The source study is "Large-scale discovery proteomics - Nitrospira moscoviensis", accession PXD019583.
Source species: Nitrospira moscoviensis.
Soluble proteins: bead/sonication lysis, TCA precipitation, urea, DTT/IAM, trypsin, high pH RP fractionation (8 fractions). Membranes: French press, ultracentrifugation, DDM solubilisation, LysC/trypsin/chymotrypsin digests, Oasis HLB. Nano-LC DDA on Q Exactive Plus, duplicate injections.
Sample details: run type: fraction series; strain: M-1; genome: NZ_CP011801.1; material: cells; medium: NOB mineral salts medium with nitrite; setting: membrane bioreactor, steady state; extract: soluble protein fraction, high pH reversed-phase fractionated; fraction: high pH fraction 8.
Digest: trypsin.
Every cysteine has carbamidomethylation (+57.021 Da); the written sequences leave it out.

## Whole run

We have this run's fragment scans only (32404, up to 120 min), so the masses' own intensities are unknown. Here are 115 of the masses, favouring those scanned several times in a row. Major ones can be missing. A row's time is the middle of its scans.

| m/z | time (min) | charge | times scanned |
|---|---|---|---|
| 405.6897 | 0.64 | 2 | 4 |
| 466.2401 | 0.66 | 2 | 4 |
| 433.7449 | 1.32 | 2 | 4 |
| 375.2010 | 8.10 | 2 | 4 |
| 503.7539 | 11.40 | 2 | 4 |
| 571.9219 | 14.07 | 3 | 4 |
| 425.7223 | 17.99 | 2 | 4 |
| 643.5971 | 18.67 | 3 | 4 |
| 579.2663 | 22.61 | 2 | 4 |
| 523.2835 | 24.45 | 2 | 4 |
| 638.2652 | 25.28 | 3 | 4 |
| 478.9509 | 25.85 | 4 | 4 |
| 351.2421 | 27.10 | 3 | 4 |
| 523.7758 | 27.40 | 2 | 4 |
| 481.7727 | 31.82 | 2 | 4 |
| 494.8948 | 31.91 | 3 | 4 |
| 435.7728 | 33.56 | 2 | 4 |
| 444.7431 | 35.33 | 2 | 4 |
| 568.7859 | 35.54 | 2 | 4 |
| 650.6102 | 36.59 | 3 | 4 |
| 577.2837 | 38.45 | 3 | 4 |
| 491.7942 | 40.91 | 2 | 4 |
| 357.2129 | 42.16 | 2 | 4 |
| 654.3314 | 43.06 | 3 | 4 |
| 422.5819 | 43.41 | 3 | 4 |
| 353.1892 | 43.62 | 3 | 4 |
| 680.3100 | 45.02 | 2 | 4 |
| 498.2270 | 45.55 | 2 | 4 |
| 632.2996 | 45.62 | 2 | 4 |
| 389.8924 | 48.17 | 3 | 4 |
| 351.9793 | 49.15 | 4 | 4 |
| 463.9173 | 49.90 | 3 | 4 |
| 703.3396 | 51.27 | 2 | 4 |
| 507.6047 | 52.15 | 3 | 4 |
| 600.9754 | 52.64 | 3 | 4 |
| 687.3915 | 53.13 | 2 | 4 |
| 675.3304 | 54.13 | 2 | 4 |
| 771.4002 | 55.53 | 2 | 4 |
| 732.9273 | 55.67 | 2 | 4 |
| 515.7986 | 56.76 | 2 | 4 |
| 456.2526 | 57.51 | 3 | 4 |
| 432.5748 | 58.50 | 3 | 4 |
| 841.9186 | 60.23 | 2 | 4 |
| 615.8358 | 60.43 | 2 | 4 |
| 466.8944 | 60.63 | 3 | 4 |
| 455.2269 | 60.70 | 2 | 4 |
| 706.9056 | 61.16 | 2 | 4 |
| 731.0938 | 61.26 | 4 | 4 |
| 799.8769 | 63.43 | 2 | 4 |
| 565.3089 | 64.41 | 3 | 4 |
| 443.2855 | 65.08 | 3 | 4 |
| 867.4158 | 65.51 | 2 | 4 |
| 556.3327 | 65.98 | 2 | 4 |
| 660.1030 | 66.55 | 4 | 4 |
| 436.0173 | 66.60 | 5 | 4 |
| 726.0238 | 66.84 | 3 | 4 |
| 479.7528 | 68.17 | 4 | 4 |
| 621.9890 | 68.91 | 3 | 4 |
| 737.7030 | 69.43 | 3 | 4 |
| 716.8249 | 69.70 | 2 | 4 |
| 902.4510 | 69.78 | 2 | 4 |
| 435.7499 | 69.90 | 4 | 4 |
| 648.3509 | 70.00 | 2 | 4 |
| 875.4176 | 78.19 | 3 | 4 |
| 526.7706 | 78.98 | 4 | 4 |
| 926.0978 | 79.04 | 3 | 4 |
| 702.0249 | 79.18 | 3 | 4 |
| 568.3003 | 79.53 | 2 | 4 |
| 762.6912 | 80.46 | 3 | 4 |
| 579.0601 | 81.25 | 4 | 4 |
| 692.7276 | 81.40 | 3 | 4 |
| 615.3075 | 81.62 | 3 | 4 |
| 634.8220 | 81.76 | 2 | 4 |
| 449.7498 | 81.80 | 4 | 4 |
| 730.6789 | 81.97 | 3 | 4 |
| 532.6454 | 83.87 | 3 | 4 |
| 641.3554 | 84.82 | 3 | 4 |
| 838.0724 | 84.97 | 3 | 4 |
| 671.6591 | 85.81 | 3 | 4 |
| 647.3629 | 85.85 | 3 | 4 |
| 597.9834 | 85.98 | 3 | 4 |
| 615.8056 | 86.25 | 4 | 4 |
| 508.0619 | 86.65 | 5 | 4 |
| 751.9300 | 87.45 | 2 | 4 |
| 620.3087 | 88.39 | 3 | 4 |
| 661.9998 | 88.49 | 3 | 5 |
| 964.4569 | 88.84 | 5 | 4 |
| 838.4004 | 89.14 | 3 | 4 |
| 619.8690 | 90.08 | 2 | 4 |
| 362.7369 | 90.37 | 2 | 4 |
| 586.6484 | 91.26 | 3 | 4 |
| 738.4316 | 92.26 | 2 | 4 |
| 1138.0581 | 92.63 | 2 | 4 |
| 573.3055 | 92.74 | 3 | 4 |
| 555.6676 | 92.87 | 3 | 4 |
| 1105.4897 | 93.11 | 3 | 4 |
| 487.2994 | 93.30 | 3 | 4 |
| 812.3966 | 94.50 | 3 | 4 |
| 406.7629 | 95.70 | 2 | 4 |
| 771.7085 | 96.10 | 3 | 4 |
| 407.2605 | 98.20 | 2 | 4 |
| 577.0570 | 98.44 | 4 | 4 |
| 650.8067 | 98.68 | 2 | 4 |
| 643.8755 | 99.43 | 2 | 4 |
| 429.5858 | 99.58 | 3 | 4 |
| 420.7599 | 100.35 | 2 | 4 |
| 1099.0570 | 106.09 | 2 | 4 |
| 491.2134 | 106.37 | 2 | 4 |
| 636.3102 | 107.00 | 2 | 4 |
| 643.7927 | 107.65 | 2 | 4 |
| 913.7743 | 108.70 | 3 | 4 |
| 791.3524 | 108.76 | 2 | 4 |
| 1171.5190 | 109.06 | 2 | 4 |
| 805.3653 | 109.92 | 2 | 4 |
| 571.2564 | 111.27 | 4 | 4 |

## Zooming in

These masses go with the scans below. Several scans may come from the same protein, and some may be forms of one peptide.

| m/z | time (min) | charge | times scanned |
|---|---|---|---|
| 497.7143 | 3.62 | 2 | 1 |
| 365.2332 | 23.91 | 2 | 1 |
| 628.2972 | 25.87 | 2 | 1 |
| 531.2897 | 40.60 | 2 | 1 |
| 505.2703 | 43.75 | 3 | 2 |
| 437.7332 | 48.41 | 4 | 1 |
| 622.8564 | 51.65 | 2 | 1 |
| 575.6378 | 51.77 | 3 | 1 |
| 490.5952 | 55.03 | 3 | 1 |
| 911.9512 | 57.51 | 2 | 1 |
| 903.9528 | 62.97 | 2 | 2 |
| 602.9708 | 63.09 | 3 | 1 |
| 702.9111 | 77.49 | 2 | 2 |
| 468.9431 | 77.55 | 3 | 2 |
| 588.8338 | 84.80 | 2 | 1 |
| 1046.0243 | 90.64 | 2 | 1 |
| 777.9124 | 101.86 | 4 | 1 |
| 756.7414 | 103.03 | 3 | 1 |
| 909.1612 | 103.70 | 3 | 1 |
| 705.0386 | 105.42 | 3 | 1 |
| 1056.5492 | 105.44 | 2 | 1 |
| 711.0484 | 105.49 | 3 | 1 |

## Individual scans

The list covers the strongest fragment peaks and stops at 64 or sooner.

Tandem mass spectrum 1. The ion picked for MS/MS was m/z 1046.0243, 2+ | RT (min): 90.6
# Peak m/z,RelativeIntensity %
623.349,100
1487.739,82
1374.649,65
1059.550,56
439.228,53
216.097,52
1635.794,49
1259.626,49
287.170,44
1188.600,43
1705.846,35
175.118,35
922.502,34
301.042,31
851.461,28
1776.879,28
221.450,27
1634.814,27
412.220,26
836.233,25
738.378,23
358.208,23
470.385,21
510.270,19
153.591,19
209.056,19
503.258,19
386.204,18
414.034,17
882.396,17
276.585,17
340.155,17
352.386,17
Plausible peptides:
* TGGVAAFIDAEHALDLTYAR	0.99
Protein: Protein RecA (recA, A0A0K2GE94)
Labelled peaks: y5 623.349; y13 1487.739; y12 1374.649; y9 1059.550; b6-18 439.228; b3 216.097; y11 1259.626; y10 1188.600; y15 1705.846; y1 175.118; y8 922.502; y7 851.461; y16 1776.879; y14 1634.814; y6 738.378; a5 358.208; y4 510.270; b5 386.204

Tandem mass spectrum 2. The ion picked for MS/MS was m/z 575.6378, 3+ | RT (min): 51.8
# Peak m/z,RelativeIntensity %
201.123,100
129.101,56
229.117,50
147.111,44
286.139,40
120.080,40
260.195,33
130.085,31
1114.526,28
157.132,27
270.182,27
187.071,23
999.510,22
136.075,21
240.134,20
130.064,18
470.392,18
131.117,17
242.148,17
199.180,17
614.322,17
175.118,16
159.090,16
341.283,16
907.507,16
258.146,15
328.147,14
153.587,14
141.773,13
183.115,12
Plausible peptides:
* VEGVILDSHETVGELK	0.90
Protein: Putative Peptidase S49, signal peptide peptidase SppA (NITMOv2_0360, A0A0K2G741)
Labelled peaks: a2 201.123; y1-18 129.101; b2 229.117; y1 147.111; b3 286.139; y2 260.195; y1-17 130.085; y10 1114.526; internal GVI 270.182; internal EG 187.071; y9 999.510; y11(2+) 614.322; a3 258.146

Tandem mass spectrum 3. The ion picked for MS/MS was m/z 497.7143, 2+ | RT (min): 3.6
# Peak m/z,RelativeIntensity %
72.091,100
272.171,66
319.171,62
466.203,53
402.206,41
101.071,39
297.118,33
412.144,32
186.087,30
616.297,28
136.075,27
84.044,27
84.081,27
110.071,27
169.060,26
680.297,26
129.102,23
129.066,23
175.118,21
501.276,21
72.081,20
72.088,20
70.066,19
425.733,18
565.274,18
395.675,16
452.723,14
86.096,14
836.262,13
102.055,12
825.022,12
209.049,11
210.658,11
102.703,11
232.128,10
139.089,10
Plausible peptides:
* EGQDVM(ox)GSR	0.99
Protein: Protein RecA (recA, A0A0K2GE94)
Labelled peaks: y3 319.171; y4 466.203; y4-64 402.206; Imm-Q 101.071; b3-18 297.118; b4-18 412.144; y6-64 616.297; Imm-E-18 84.044; b2-18 169.060; y6 680.297; y1 175.118; y5-64 501.276; Imm-V 72.081; y5 565.274; y7-18(2+) 395.675; a1 102.055

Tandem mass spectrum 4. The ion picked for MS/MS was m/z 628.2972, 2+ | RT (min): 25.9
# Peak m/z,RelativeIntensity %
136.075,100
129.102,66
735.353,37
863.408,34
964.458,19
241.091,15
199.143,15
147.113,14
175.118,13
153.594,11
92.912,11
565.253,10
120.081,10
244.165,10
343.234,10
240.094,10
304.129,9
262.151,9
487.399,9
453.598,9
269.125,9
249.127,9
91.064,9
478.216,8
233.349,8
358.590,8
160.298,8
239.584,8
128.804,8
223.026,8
Plausible peptides:
* AGYTGAGLSSESR	0.99
Protein: ATP phosphoribosyltransferase (hisG, A0A0K2G8S0)
Labelled peaks: Imm-Y 136.075; y7 735.353; y9 863.408; y10 964.458; y1 175.118; y5 565.253; y2 262.151; y4 478.216

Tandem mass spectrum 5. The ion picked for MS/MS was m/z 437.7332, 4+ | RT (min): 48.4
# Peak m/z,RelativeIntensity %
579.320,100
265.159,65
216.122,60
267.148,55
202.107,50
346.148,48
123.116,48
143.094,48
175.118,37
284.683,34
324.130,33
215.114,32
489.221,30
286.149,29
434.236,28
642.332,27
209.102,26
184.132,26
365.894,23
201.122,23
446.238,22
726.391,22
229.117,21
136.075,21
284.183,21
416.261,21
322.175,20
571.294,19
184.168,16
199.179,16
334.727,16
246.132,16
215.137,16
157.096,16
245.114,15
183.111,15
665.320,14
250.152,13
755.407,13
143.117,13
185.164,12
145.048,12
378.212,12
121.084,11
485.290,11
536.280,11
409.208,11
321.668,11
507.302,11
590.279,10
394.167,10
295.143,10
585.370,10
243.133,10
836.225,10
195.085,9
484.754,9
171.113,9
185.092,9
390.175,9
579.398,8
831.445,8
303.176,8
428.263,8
Plausible peptides:
* AHDLVEVEVIAHSTAR picked at isotope +1	0.99
Protein: ATP phosphoribosyltransferase (hisG, A0A0K2G8S0)
Labelled peaks: y1 175.118; b3 324.130; y5(2+) 286.149; y4 434.236; y6 642.332; b2 209.102; y5 571.294; b6 665.320; y7 755.407; y7(2+) 378.212; b5 536.280; y6(2+) 321.668

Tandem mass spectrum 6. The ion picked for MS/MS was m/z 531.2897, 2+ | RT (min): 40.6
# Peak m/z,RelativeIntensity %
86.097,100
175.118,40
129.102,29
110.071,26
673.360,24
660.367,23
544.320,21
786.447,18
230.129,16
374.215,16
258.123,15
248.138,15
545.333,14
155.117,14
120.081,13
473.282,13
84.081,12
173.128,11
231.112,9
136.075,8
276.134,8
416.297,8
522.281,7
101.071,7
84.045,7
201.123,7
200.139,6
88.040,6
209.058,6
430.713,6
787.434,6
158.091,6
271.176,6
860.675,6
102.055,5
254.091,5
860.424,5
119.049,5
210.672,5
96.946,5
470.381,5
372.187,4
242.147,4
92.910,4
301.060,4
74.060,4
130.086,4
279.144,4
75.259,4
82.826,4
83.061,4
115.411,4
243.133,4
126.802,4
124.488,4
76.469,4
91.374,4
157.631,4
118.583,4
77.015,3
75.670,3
Plausible peptides:
* QFIEAVAAGR	0.99
Protein: Putative Peptidase S49, signal peptide peptidase SppA (NITMOv2_0360, A0A0K2G741)
Labelled peaks: Imm-L/I 86.097; y1 175.118; y7 673.360; y6 544.320; y8 786.447; y4 374.215; b2-18 258.123; a2 248.138; Imm-F 120.081; y5 473.282; b2 276.134; p-18(2+) 522.281; a1 101.071; Imm-E-18 84.045; y1-17 158.091; Imm-E 102.055; b3-17 372.187; internal IE 243.133

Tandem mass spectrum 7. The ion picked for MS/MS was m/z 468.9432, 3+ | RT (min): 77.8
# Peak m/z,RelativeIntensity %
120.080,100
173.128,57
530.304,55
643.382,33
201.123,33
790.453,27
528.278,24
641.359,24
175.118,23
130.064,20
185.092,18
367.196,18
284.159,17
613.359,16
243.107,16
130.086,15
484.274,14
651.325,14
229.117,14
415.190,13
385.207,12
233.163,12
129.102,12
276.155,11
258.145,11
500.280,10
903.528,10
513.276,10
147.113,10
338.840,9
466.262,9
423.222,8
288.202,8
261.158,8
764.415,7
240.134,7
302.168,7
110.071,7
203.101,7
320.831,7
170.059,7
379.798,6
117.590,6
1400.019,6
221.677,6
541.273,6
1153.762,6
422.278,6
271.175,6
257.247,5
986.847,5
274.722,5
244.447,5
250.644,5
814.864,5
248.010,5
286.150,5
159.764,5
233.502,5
Plausible peptides:
* SLTTVIFINQIR	0.99
Protein: Protein RecA (recA, A0A0K2GE94)
Labelled peaks: Imm-F 120.080; a2 173.128; y4 530.304; y5 643.382; b2 201.123; y6 790.453; y1 175.118; internal TT-18 185.092; b3-18 284.159; internal NQ 243.107; b5-18 484.274; b4-18 385.207; internal IF-28 233.163; y7 903.528; y4-17 513.276; y2 288.202; internal IF 261.158; b3 302.168; internal TT 203.101; y2-17 271.175

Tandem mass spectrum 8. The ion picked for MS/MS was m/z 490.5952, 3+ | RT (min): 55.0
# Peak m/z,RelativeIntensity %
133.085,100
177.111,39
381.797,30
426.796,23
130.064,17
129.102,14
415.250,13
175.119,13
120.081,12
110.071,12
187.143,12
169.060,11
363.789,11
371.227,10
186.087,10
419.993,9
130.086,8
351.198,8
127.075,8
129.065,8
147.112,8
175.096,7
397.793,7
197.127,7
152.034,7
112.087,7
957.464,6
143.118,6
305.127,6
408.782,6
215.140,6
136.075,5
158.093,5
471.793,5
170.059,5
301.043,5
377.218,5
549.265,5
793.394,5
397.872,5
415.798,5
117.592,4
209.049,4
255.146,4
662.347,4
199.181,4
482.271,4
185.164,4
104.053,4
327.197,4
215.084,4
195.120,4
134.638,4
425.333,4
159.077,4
Plausible peptides:
* GQLTLTGHLGDVMK	0.90
Protein: Lon protease (lon, A0A0K2GGH6)
Labelled peaks: y1-18 129.102; Imm-H 110.071; b2-17 169.060; b2 186.087; y1-17 130.086; y1 147.112; y9 957.464; a2 158.093; y3 377.218; y5 549.265; y6 662.347; Imm-M 104.053

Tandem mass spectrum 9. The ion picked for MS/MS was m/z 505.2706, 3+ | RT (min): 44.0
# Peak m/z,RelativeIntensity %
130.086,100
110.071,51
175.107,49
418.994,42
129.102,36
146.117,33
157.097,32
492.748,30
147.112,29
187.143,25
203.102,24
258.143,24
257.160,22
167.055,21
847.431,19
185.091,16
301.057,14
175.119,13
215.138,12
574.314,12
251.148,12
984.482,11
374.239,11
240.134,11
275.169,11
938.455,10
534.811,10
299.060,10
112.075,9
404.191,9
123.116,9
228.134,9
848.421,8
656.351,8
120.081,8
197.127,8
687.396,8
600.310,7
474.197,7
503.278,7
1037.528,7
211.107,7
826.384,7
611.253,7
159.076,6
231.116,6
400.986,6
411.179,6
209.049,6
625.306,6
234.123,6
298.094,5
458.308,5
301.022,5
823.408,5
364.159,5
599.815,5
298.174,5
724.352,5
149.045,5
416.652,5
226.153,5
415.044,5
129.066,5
Plausible peptides:
* TTLTLHCIAEVQK	0.99
Protein: Protein RecA (recA, A0A0K2GE94)
Labelled peaks: y1-17 130.086; Imm-H 110.071; a2 175.107; y1-18 129.102; y8(2+) 492.748; y1 147.112; internal TL-28 187.143; b2 203.102; y2-17 258.143; y2-18 257.160; y7 847.431; b2-18 185.091; internal TL 215.138; y5 574.314; internal LH 251.148; y8 984.482; y3 374.239; y2 275.169; internal VQ 228.134; y11(2+) 656.351; internal TL-18 197.127; y6 687.396; internal CIAE 474.197; y4 503.278; internal LHC 411.179; internal HC 298.094; y10(2+) 599.815; b3-18 298.174

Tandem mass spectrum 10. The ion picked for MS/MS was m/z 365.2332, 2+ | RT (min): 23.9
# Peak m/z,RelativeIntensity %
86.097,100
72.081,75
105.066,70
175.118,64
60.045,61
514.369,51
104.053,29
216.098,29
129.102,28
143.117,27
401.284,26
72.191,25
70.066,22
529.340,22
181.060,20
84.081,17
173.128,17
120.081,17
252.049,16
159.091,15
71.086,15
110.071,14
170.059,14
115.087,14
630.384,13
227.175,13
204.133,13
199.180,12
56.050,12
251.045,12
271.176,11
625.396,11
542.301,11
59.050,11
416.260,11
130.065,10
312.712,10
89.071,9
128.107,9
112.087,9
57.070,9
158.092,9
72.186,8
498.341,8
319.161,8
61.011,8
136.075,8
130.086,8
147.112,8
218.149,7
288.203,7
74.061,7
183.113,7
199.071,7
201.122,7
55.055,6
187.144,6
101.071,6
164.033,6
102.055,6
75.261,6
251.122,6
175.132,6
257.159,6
Plausible peptides:
* ISVAALR	0.60
Protein: ATP phosphoribosyltransferase (hisG, A0A0K2G8S0), if the peptide is right
Labelled peaks: Imm-L/I 86.097; Imm-V 72.081; y1 175.118; Imm-S 60.045; y5 529.340; a2 173.128; y2-17 271.176; Imm-R-17 112.087; y1-17 158.092; y2 288.203; b2-18 183.113; b2 201.122

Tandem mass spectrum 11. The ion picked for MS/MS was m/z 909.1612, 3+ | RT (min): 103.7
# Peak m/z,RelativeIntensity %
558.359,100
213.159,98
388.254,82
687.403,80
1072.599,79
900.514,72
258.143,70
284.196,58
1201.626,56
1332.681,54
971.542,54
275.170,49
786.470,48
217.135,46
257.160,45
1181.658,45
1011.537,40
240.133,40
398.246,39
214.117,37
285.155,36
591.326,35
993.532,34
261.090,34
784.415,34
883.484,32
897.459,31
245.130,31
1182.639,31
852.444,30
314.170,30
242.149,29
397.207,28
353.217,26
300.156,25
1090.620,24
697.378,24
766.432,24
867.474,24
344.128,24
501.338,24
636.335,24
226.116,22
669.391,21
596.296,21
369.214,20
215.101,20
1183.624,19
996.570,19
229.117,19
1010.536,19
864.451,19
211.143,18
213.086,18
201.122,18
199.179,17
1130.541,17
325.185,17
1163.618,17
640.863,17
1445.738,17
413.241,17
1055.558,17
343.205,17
Plausible peptides:
* IVANPGTLTGSIGVIMETANVEGLLQK	0.99
Protein: Putative Peptidase S49, signal peptide peptidase SppA (NITMOv2_0360, A0A0K2G741)
Labelled peaks: y5 558.359; b2 213.159; y3 388.254; y6 687.403; y10 1072.599; y8 900.514; y2-17 258.143; b3 284.196; y11 1201.626; y12 1332.681; y9 971.542; y2 275.170; y7 786.470; internal IM-28 217.135; y2-18 257.160; b13 1181.658; b11 1011.537; internal NV 214.117; internal VAN 285.155; b11-18 993.532; internal ME 261.090; y8-17 883.484; internal IM 245.130; internal LQ 242.149; internal EGL 300.156; b8 766.432; y4 501.338; b7-17 636.335; y6-18 669.391; internal PGTL 369.214; y11-18 1183.624; internal VE 229.117; internal SI 201.122; internal EGLL 413.241; y10-17 1055.558

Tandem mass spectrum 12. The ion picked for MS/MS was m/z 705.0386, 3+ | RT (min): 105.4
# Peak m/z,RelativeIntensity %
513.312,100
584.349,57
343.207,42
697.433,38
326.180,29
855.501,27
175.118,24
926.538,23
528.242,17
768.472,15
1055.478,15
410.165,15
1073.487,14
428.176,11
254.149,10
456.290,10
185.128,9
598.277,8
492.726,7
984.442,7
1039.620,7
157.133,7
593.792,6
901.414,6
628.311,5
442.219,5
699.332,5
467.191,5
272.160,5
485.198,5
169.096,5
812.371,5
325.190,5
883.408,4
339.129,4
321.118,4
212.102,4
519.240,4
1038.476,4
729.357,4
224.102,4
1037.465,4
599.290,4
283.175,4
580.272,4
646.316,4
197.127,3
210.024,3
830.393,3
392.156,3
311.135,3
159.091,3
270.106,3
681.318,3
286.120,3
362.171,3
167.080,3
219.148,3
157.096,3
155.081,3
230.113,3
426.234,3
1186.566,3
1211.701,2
Plausible peptides:
* DGPSAGITMATAIASALAGIPAR picked at isotope +1	0.99
Protein: Lon protease (lon, A0A0K2GGH6)
Labelled peaks: y5 513.312; y6 584.349; y3 343.207; y7 697.433; y3-17 326.180; y9 855.501; y1 175.118; y10 926.538; y8 768.472; b12-18 1055.478; b5-18 410.165; b12 1073.487; b5 428.176; internal GIT-18 254.149; y4 456.290; internal AI 185.128; b7 598.277; b11-18 984.442; y11 1039.620; internal AI-28 157.133; b8 699.332; b6-18 467.191; internal GIT 272.160; b6 485.198; internal PA 169.096; b4-18 339.129; internal ASA-18 212.102; b7-18 580.272; b3 270.106; b8-18 681.318; internal GP 155.081; internal ASA 230.113; internal PSAGI 426.234; b13 1186.566; y13 1211.701

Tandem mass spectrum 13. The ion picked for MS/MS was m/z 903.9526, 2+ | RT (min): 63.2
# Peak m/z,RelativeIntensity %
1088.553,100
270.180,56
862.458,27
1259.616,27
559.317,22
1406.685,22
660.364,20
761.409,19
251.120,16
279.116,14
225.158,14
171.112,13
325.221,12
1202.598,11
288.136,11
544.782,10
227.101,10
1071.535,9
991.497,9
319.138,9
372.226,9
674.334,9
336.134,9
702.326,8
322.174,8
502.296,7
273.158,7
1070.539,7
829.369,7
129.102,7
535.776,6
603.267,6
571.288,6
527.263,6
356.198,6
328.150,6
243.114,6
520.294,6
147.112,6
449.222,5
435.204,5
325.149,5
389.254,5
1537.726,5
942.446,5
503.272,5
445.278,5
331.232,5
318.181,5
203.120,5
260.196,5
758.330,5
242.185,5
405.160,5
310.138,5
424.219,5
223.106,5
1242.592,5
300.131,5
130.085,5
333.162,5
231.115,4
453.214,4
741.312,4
Plausible peptides:
* LGVMFGNPETTTGGNALK	0.99
Protein: Protein RecA (recA, A0A0K2GE94)
Labelled peaks: y11 1088.553; b3 270.180; y9 862.458; y13 1259.616; y6 559.317; y14 1406.685; y7 660.364; y8 761.409; internal MF-28 251.120; internal MF 279.116; b2 171.112; y12 1202.598; internal GVM 288.136; y11(2+) 544.782; internal PE 227.101; y11-17 1071.535; y10 991.497; internal FGN 319.138; internal MFG 336.134; b7-17 702.326; y5 502.296; y11-18 1070.539; y1-18 129.102; y11-18(2+) 535.776; internal PET 328.150; y1 147.112; internal GVMF 435.204; y15 1537.726; y4 445.278; y3 331.232; internal VM-28 203.120; y2 260.196; a3 242.185; internal PET-18 310.138; y13-17 1242.592; internal GGNA 300.131; y1-17 130.085; internal VM 231.115

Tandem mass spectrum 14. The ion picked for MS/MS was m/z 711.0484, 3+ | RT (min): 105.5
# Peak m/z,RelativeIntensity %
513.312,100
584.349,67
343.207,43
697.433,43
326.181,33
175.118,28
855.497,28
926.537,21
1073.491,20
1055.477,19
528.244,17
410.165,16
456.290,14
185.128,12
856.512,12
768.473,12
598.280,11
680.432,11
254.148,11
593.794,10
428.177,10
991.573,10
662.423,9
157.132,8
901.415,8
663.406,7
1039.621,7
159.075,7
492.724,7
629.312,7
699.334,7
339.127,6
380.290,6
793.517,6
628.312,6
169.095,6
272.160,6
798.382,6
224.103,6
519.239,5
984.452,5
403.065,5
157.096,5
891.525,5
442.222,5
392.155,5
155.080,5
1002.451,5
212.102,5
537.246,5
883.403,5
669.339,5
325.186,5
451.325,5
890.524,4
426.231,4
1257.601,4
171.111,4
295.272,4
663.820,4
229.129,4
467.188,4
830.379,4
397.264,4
Plausible peptides:
* DGPSAGITM(ox)ATAIASALAGIPAR picked at isotope +3	0.90
Protein: Lon protease (lon, A0A0K2GGH6)
Labelled peaks: y5 513.312; y6 584.349; y3 343.207; y7 697.433; y3-17 326.181; y1 175.118; y9 855.497; y10 926.537; b5-18 410.165; y4 456.290; internal AI 185.128; y8 768.473; b7 598.280; internal GIT-18 254.148; b5 428.177; internal AI-28 157.132; y11 1039.621; internal SA 159.075; b8 699.334; b4-18 339.127; internal PA 169.095; internal GIT 272.160; internal GP 155.080; internal PSAGI 426.231; internal GI 171.111; y2-17 229.129; b6-18 467.188

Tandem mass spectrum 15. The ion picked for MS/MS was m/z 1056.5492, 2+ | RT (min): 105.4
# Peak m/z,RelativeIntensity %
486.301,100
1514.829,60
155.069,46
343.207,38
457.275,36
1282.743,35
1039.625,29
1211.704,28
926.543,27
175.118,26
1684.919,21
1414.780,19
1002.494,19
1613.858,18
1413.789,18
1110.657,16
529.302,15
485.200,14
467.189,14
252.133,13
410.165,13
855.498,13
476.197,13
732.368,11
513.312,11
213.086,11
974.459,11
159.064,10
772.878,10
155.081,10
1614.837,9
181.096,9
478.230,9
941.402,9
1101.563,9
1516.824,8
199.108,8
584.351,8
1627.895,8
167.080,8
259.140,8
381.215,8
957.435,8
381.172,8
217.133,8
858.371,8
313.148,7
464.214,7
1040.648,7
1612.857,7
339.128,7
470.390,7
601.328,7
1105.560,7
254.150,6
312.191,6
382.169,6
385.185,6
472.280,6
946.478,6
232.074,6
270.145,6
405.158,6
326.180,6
Plausible peptides:
* DGPSAGITMATAIASALAGIPAR	0.90
Protein: Lon protease (lon, A0A0K2GGH6)
Labelled peaks: y16 1514.829; y3 343.207; y14 1282.743; y11 1039.625; y13 1211.704; y10 926.543; y1 175.118; y18 1684.919; y15 1413.789; y12 1110.657; b6 485.200; b6-18 467.189; b5-18 410.165; y9 855.498; y5 513.312; internal GP 155.081; y6 584.351; y17 1627.895; internal GPSA 313.148; b4-18 339.128; y3-17 326.180

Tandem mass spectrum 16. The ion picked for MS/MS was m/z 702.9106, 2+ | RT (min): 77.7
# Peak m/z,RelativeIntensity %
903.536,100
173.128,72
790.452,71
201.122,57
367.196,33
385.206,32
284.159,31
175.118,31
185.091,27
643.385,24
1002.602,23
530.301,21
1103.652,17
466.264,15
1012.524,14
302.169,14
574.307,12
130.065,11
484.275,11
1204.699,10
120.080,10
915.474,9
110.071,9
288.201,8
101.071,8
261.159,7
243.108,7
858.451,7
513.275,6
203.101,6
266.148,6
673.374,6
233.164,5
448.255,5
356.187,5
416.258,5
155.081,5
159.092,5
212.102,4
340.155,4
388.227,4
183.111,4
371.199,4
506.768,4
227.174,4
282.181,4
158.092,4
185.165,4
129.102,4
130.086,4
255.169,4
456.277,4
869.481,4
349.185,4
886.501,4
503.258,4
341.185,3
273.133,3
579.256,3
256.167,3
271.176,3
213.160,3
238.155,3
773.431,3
The same neutral mass as scan 7, in a different charge state and at about the same time. The peaks in common include scan 7's b2, b3, y1, y2, y4, y5, y6 and y7.
Plausible peptides:
* SLTTVIFINQIR	0.99
Protein: Protein RecA (recA, A0A0K2GE94)
Labelled peaks: y7 903.536; a2 173.128; y6 790.452; b2 201.122; b4-18 385.206; b3-18 284.159; y1 175.118; internal TT-18 185.091; y5 643.385; y8 1002.602; y4 530.301; y9 1103.652; b3 302.169; b5-18 484.275; y10 1204.699; Imm-F 120.080; y2 288.201; Imm-Q 101.071; internal IF 261.159; internal NQ 243.108; y4-17 513.275; internal TT 203.101; internal IF-28 233.164; y3 416.258; b2-18 183.111; y1-17 158.092; internal VI-28 185.165; internal FINQ 503.258; y2-17 271.176; internal VI 213.160; y6-17 773.431

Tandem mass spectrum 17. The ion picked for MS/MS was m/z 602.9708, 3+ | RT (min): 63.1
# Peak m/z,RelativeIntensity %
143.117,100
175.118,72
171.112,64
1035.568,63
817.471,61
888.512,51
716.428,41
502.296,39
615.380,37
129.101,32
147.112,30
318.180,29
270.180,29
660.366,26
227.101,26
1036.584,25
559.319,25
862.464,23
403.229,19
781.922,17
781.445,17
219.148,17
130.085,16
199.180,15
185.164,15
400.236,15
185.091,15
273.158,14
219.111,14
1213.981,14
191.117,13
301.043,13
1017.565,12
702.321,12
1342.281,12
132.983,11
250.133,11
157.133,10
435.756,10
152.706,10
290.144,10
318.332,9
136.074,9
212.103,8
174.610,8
The same neutral mass as scan 13, at another charge and at about the same time. Shared peaks include that scan's b2, b3, y1, y5, y6, y7 and y9.
Plausible peptides:
* LGVMFGNPETTTGGNALK	0.90
Protein: Protein RecA (recA, A0A0K2GE94)
Labelled peaks: a2 143.117; b2 171.112; y5 502.296; y1-18 129.101; y1 147.112; b3 270.180; y7 660.366; y6 559.319; y9 862.464; y1-17 130.085; b7-17 702.321
Probable second peptide in the scan: AVFATTLVIDR, charge 2, m/z 603.35; its peaks: y1 175.118; y2 290.144; b3 318.180; y3 403.229; y5 615.380; y6 716.428; y7 817.471; y8 888.512

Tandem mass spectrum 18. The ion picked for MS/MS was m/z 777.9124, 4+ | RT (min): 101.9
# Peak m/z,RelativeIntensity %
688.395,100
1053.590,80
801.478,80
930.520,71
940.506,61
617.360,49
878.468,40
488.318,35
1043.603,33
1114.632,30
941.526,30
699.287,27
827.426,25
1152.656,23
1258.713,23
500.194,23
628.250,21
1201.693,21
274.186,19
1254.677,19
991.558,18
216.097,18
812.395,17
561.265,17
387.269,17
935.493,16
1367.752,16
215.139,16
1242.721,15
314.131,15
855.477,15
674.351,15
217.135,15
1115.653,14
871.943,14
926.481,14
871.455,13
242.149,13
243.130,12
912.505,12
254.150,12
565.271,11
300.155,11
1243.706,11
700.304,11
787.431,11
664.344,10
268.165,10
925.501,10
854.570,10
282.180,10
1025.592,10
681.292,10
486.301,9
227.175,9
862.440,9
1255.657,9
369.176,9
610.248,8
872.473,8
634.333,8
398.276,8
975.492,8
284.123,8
Plausible peptides:
* KLGVQADDLLVSQPDTGEQALEIAETLVR	0.99
Protein: Protein RecA (recA, A0A0K2GE94)
Labelled peaks: y6 688.395; b10 1053.590; y7 801.478; y8 930.520; b9 940.506; y5 617.360; y4 488.318; y9 1043.603; y10 1114.632; b8 827.426; b11 1152.656; internal PDTGE 500.194; internal PDTGEQ 628.250; y2 274.186; internal SQ 216.097; y3 387.269; b13 1367.752; internal TL 215.139; internal PDT 314.131; y17-18(2+) 926.481; y16(2+) 871.455; y8-18 912.505; b3-17 282.180; y9-18 1025.592; internal LL 227.175; y16-18(2+) 862.440; b4 398.276

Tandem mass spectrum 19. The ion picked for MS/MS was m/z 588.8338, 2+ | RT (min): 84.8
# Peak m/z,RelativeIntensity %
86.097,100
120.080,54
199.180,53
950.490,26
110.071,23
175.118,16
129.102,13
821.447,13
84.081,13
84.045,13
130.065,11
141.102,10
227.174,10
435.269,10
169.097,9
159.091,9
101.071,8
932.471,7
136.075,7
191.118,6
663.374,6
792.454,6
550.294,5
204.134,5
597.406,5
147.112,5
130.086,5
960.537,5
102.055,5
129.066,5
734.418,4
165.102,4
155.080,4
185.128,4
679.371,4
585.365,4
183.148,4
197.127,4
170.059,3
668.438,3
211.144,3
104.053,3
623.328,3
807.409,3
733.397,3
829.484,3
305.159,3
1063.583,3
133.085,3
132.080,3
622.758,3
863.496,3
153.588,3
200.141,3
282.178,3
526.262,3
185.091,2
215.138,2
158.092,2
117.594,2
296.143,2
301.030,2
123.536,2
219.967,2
Plausible peptides:
* LIESALDLFR	0.99
Protein: ATP phosphoribosyltransferase (hisG, A0A0K2G8S0)
Labelled peaks: Imm-L/I 86.097; Imm-F 120.080; a2 199.180; y8 950.490; y1 175.118; y7 821.447; Imm-E-18 84.045; b2 227.174; y3 435.269; y8-18 932.471; y5 663.374; y4 550.294; Imm-E 102.055; y6 734.418; internal AL 185.128; y2-17 305.159; y1-17 158.092

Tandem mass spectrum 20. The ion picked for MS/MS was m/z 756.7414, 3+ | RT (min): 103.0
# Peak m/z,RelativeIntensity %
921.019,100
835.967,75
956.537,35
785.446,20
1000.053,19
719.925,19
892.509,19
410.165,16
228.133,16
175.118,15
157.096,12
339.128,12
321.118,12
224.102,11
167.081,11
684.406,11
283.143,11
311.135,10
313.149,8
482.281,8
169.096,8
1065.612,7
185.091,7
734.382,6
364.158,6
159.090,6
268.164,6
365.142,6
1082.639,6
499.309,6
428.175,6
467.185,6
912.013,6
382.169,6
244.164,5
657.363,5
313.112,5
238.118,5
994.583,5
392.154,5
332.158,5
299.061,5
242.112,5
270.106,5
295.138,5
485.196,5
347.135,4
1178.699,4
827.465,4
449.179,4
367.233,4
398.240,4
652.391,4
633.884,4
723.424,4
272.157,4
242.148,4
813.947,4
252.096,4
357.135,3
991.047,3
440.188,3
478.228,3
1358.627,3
Relative to scan 15, this peptide measures about 156.12 Da heavier. Recurring here: scan 15's b6 and y1. Shifted by that mass: scan 15's y10 to 1082.639 (y11 here).
Plausible peptides:
* DGPSAGITMATAIASALAGIPARR	0.99
Protein: Lon protease (lon, A0A0K2GGH6)
Labelled peaks: y19(2+) 921.019; y17(2+) 835.967; y20(2+) 956.537; y16(2+) 785.446; y21(2+) 1000.053; y15(2+) 719.925; y18(2+) 892.509; b5-18 410.165; y1 175.118; internal PS-28 157.096; b4-18 339.128; internal PS-18 167.081; y14(2+) 684.406; internal GPSA 313.149; y4-17 482.281; internal PA 169.096; y11-17 1065.612; internal PS 185.091; internal GIP 268.164; y11 1082.639; y4 499.309; b5 428.175; b6-18 467.185; y19-18(2+) 912.013; y10-17 994.583; a3 242.112; b3 270.106; b6 485.196; y12-17 1178.699; y6-17 652.391; y13(2+) 633.884; y7-17 723.424; internal GIT 272.157; internal AGI 242.148; b3-18 252.096; b4 357.135; y21-18(2+) 991.047

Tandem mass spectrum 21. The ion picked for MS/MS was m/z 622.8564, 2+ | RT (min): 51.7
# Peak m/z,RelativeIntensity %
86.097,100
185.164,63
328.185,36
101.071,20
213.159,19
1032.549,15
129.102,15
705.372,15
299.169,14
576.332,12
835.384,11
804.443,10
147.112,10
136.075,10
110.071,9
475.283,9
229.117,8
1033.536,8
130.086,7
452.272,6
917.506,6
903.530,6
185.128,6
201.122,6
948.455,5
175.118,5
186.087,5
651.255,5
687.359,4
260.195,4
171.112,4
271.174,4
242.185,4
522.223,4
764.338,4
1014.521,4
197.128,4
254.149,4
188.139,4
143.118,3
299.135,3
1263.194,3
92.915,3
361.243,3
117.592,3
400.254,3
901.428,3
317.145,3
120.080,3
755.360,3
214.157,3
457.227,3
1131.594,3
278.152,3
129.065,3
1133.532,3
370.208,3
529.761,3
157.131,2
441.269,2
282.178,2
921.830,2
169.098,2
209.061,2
Plausible peptides:
* IVDLVETGGTLK	0.99
Protein: ATP phosphoribosyltransferase (hisG, A0A0K2G8S0)
Labelled peaks: Imm-L/I 86.097; a2 185.164; b3 328.185; b2 213.159; y10 1032.549; y1-18 129.102; y7 705.372; y6 576.332; y8 804.443; y1 147.112; y5 475.283; internal DL 229.117; y1-17 130.086; internal DL-28 201.122; y7-18 687.359; y2 260.195; y2-18 242.185; y3 361.243; y4-18 400.254; internal TGGT 317.145; internal DLVE 457.227; b4 441.269

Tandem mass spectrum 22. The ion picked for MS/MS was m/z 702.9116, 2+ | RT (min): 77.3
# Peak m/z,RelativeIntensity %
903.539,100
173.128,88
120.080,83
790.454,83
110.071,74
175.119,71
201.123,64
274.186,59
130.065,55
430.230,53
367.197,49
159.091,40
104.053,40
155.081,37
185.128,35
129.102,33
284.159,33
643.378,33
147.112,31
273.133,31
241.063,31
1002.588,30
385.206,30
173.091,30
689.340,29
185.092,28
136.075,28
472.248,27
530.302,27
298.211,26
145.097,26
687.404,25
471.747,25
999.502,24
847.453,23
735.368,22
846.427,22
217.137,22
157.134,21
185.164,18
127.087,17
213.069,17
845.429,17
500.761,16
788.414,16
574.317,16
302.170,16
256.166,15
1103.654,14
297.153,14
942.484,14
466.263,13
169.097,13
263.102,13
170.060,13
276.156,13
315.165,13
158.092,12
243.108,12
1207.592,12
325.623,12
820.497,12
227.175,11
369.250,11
The same neutral mass as scan 7, in a different charge state and at about the same time. Shared peaks include that scan's b2, b3, y1, y4, y6 and y7.
Plausible peptides:
* SLTTVIFINQIR	0.99
Protein: Protein RecA (recA, A0A0K2GE94)
Labelled peaks: y7 903.539; a2 173.128; Imm-F 120.080; y6 790.454; y1 175.119; b2 201.123; b3-18 284.159; b4-18 385.206; y4 530.302; b3 302.170; y9 1103.654; y1-17 158.092

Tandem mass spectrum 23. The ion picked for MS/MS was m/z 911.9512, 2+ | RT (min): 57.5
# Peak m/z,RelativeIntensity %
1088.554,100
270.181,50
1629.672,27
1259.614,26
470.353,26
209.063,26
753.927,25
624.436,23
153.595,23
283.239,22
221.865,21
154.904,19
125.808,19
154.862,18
Compared with scan 13, this peptide measures about 16.00 Da heavier. Shared peaks include scan 13's b3, y11 and y13.
Plausible peptides:
* LGVM(ox)FGNPETTTGGNALK	0.60
Protein: Protein RecA (recA, A0A0K2GE94), if the peptide is right
Labelled peaks: y11 1088.554; b3 270.181; y13 1259.614

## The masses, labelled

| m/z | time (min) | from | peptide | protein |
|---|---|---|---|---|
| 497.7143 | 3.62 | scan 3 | EGQDVM(ox)GSR | recA |
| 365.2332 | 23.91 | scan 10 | ISVAALR (uncertain) | hisG, if the peptide is right |
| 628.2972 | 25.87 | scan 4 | AGYTGAGLSSESR | hisG |
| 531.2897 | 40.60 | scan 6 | QFIEAVAAGR | Putative Peptidase S49, signal peptide peptidase SppA (A0A0K2G741) |
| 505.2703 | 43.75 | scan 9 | TTLTLHCIAEVQK | recA |
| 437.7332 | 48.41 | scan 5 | AHDLVEVEVIAHSTAR picked at isotope +1 | hisG |
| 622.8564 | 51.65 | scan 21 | IVDLVETGGTLK | hisG |
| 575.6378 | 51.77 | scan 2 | VEGVILDSHETVGELK | Putative Peptidase S49, signal peptide peptidase SppA (A0A0K2G741) |
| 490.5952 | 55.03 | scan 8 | GQLTLTGHLGDVMK | lon |
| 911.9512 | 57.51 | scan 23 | LGVM(ox)FGNPETTTGGNALK (uncertain) | recA, if the peptide is right |
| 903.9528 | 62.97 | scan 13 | LGVMFGNPETTTGGNALK | recA |
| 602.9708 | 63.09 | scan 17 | LGVMFGNPETTTGGNALK | recA |
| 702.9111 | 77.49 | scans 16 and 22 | SLTTVIFINQIR | recA |
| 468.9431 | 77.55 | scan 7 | SLTTVIFINQIR | recA |
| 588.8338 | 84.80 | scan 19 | LIESALDLFR | hisG |
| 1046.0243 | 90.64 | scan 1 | TGGVAAFIDAEHALDLTYAR | recA |
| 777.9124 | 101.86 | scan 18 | KLGVQADDLLVSQPDTGEQALEIAETLVR | recA |
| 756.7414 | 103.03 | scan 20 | DGPSAGITMATAIASALAGIPARR | lon |
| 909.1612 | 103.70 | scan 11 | IVANPGTLTGSIGVIMETANVEGLLQK | Putative Peptidase S49, signal peptide peptidase SppA (A0A0K2G741) |
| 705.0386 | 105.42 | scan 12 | DGPSAGITMATAIASALAGIPAR picked at isotope +1 | lon |
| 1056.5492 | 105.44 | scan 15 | DGPSAGITMATAIASALAGIPAR | lon |
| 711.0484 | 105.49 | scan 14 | DGPSAGITM(ox)ATAIASALAGIPAR picked at isotope +3 | lon |

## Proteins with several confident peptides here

- Scans 1, 3, 7, 9, 13, 16, 17, 18 and 22: 6 peptides of Protein RecA (recA, A0A0K2GE94). These scans cover residues 75-136, 187-198, 201-218 and 235-243 of its 357 residues. Scan 23 may belong here too.
- Scans 2, 6 and 11: 3 peptides of Putative Peptidase S49, signal peptide peptidase SppA (NITMOv2_0360, A0A0K2G741). These scans cover residues 54-69, 134-160 and 201-210 of its 300 residues.
- Scans 4, 5, 19 and 21: 4 peptides of ATP phosphoribosyltransferase (hisG, A0A0K2G8S0). These scans cover residues 15-24, 26-38 and 158-185 of its 236 residues. Scan 10 may belong here too.
- Scans 8, 12, 14, 15 and 20: 3 peptides of Lon protease (lon, A0A0K2GGH6). These scans cover residues 634-647 and 688-711 of its 835 residues.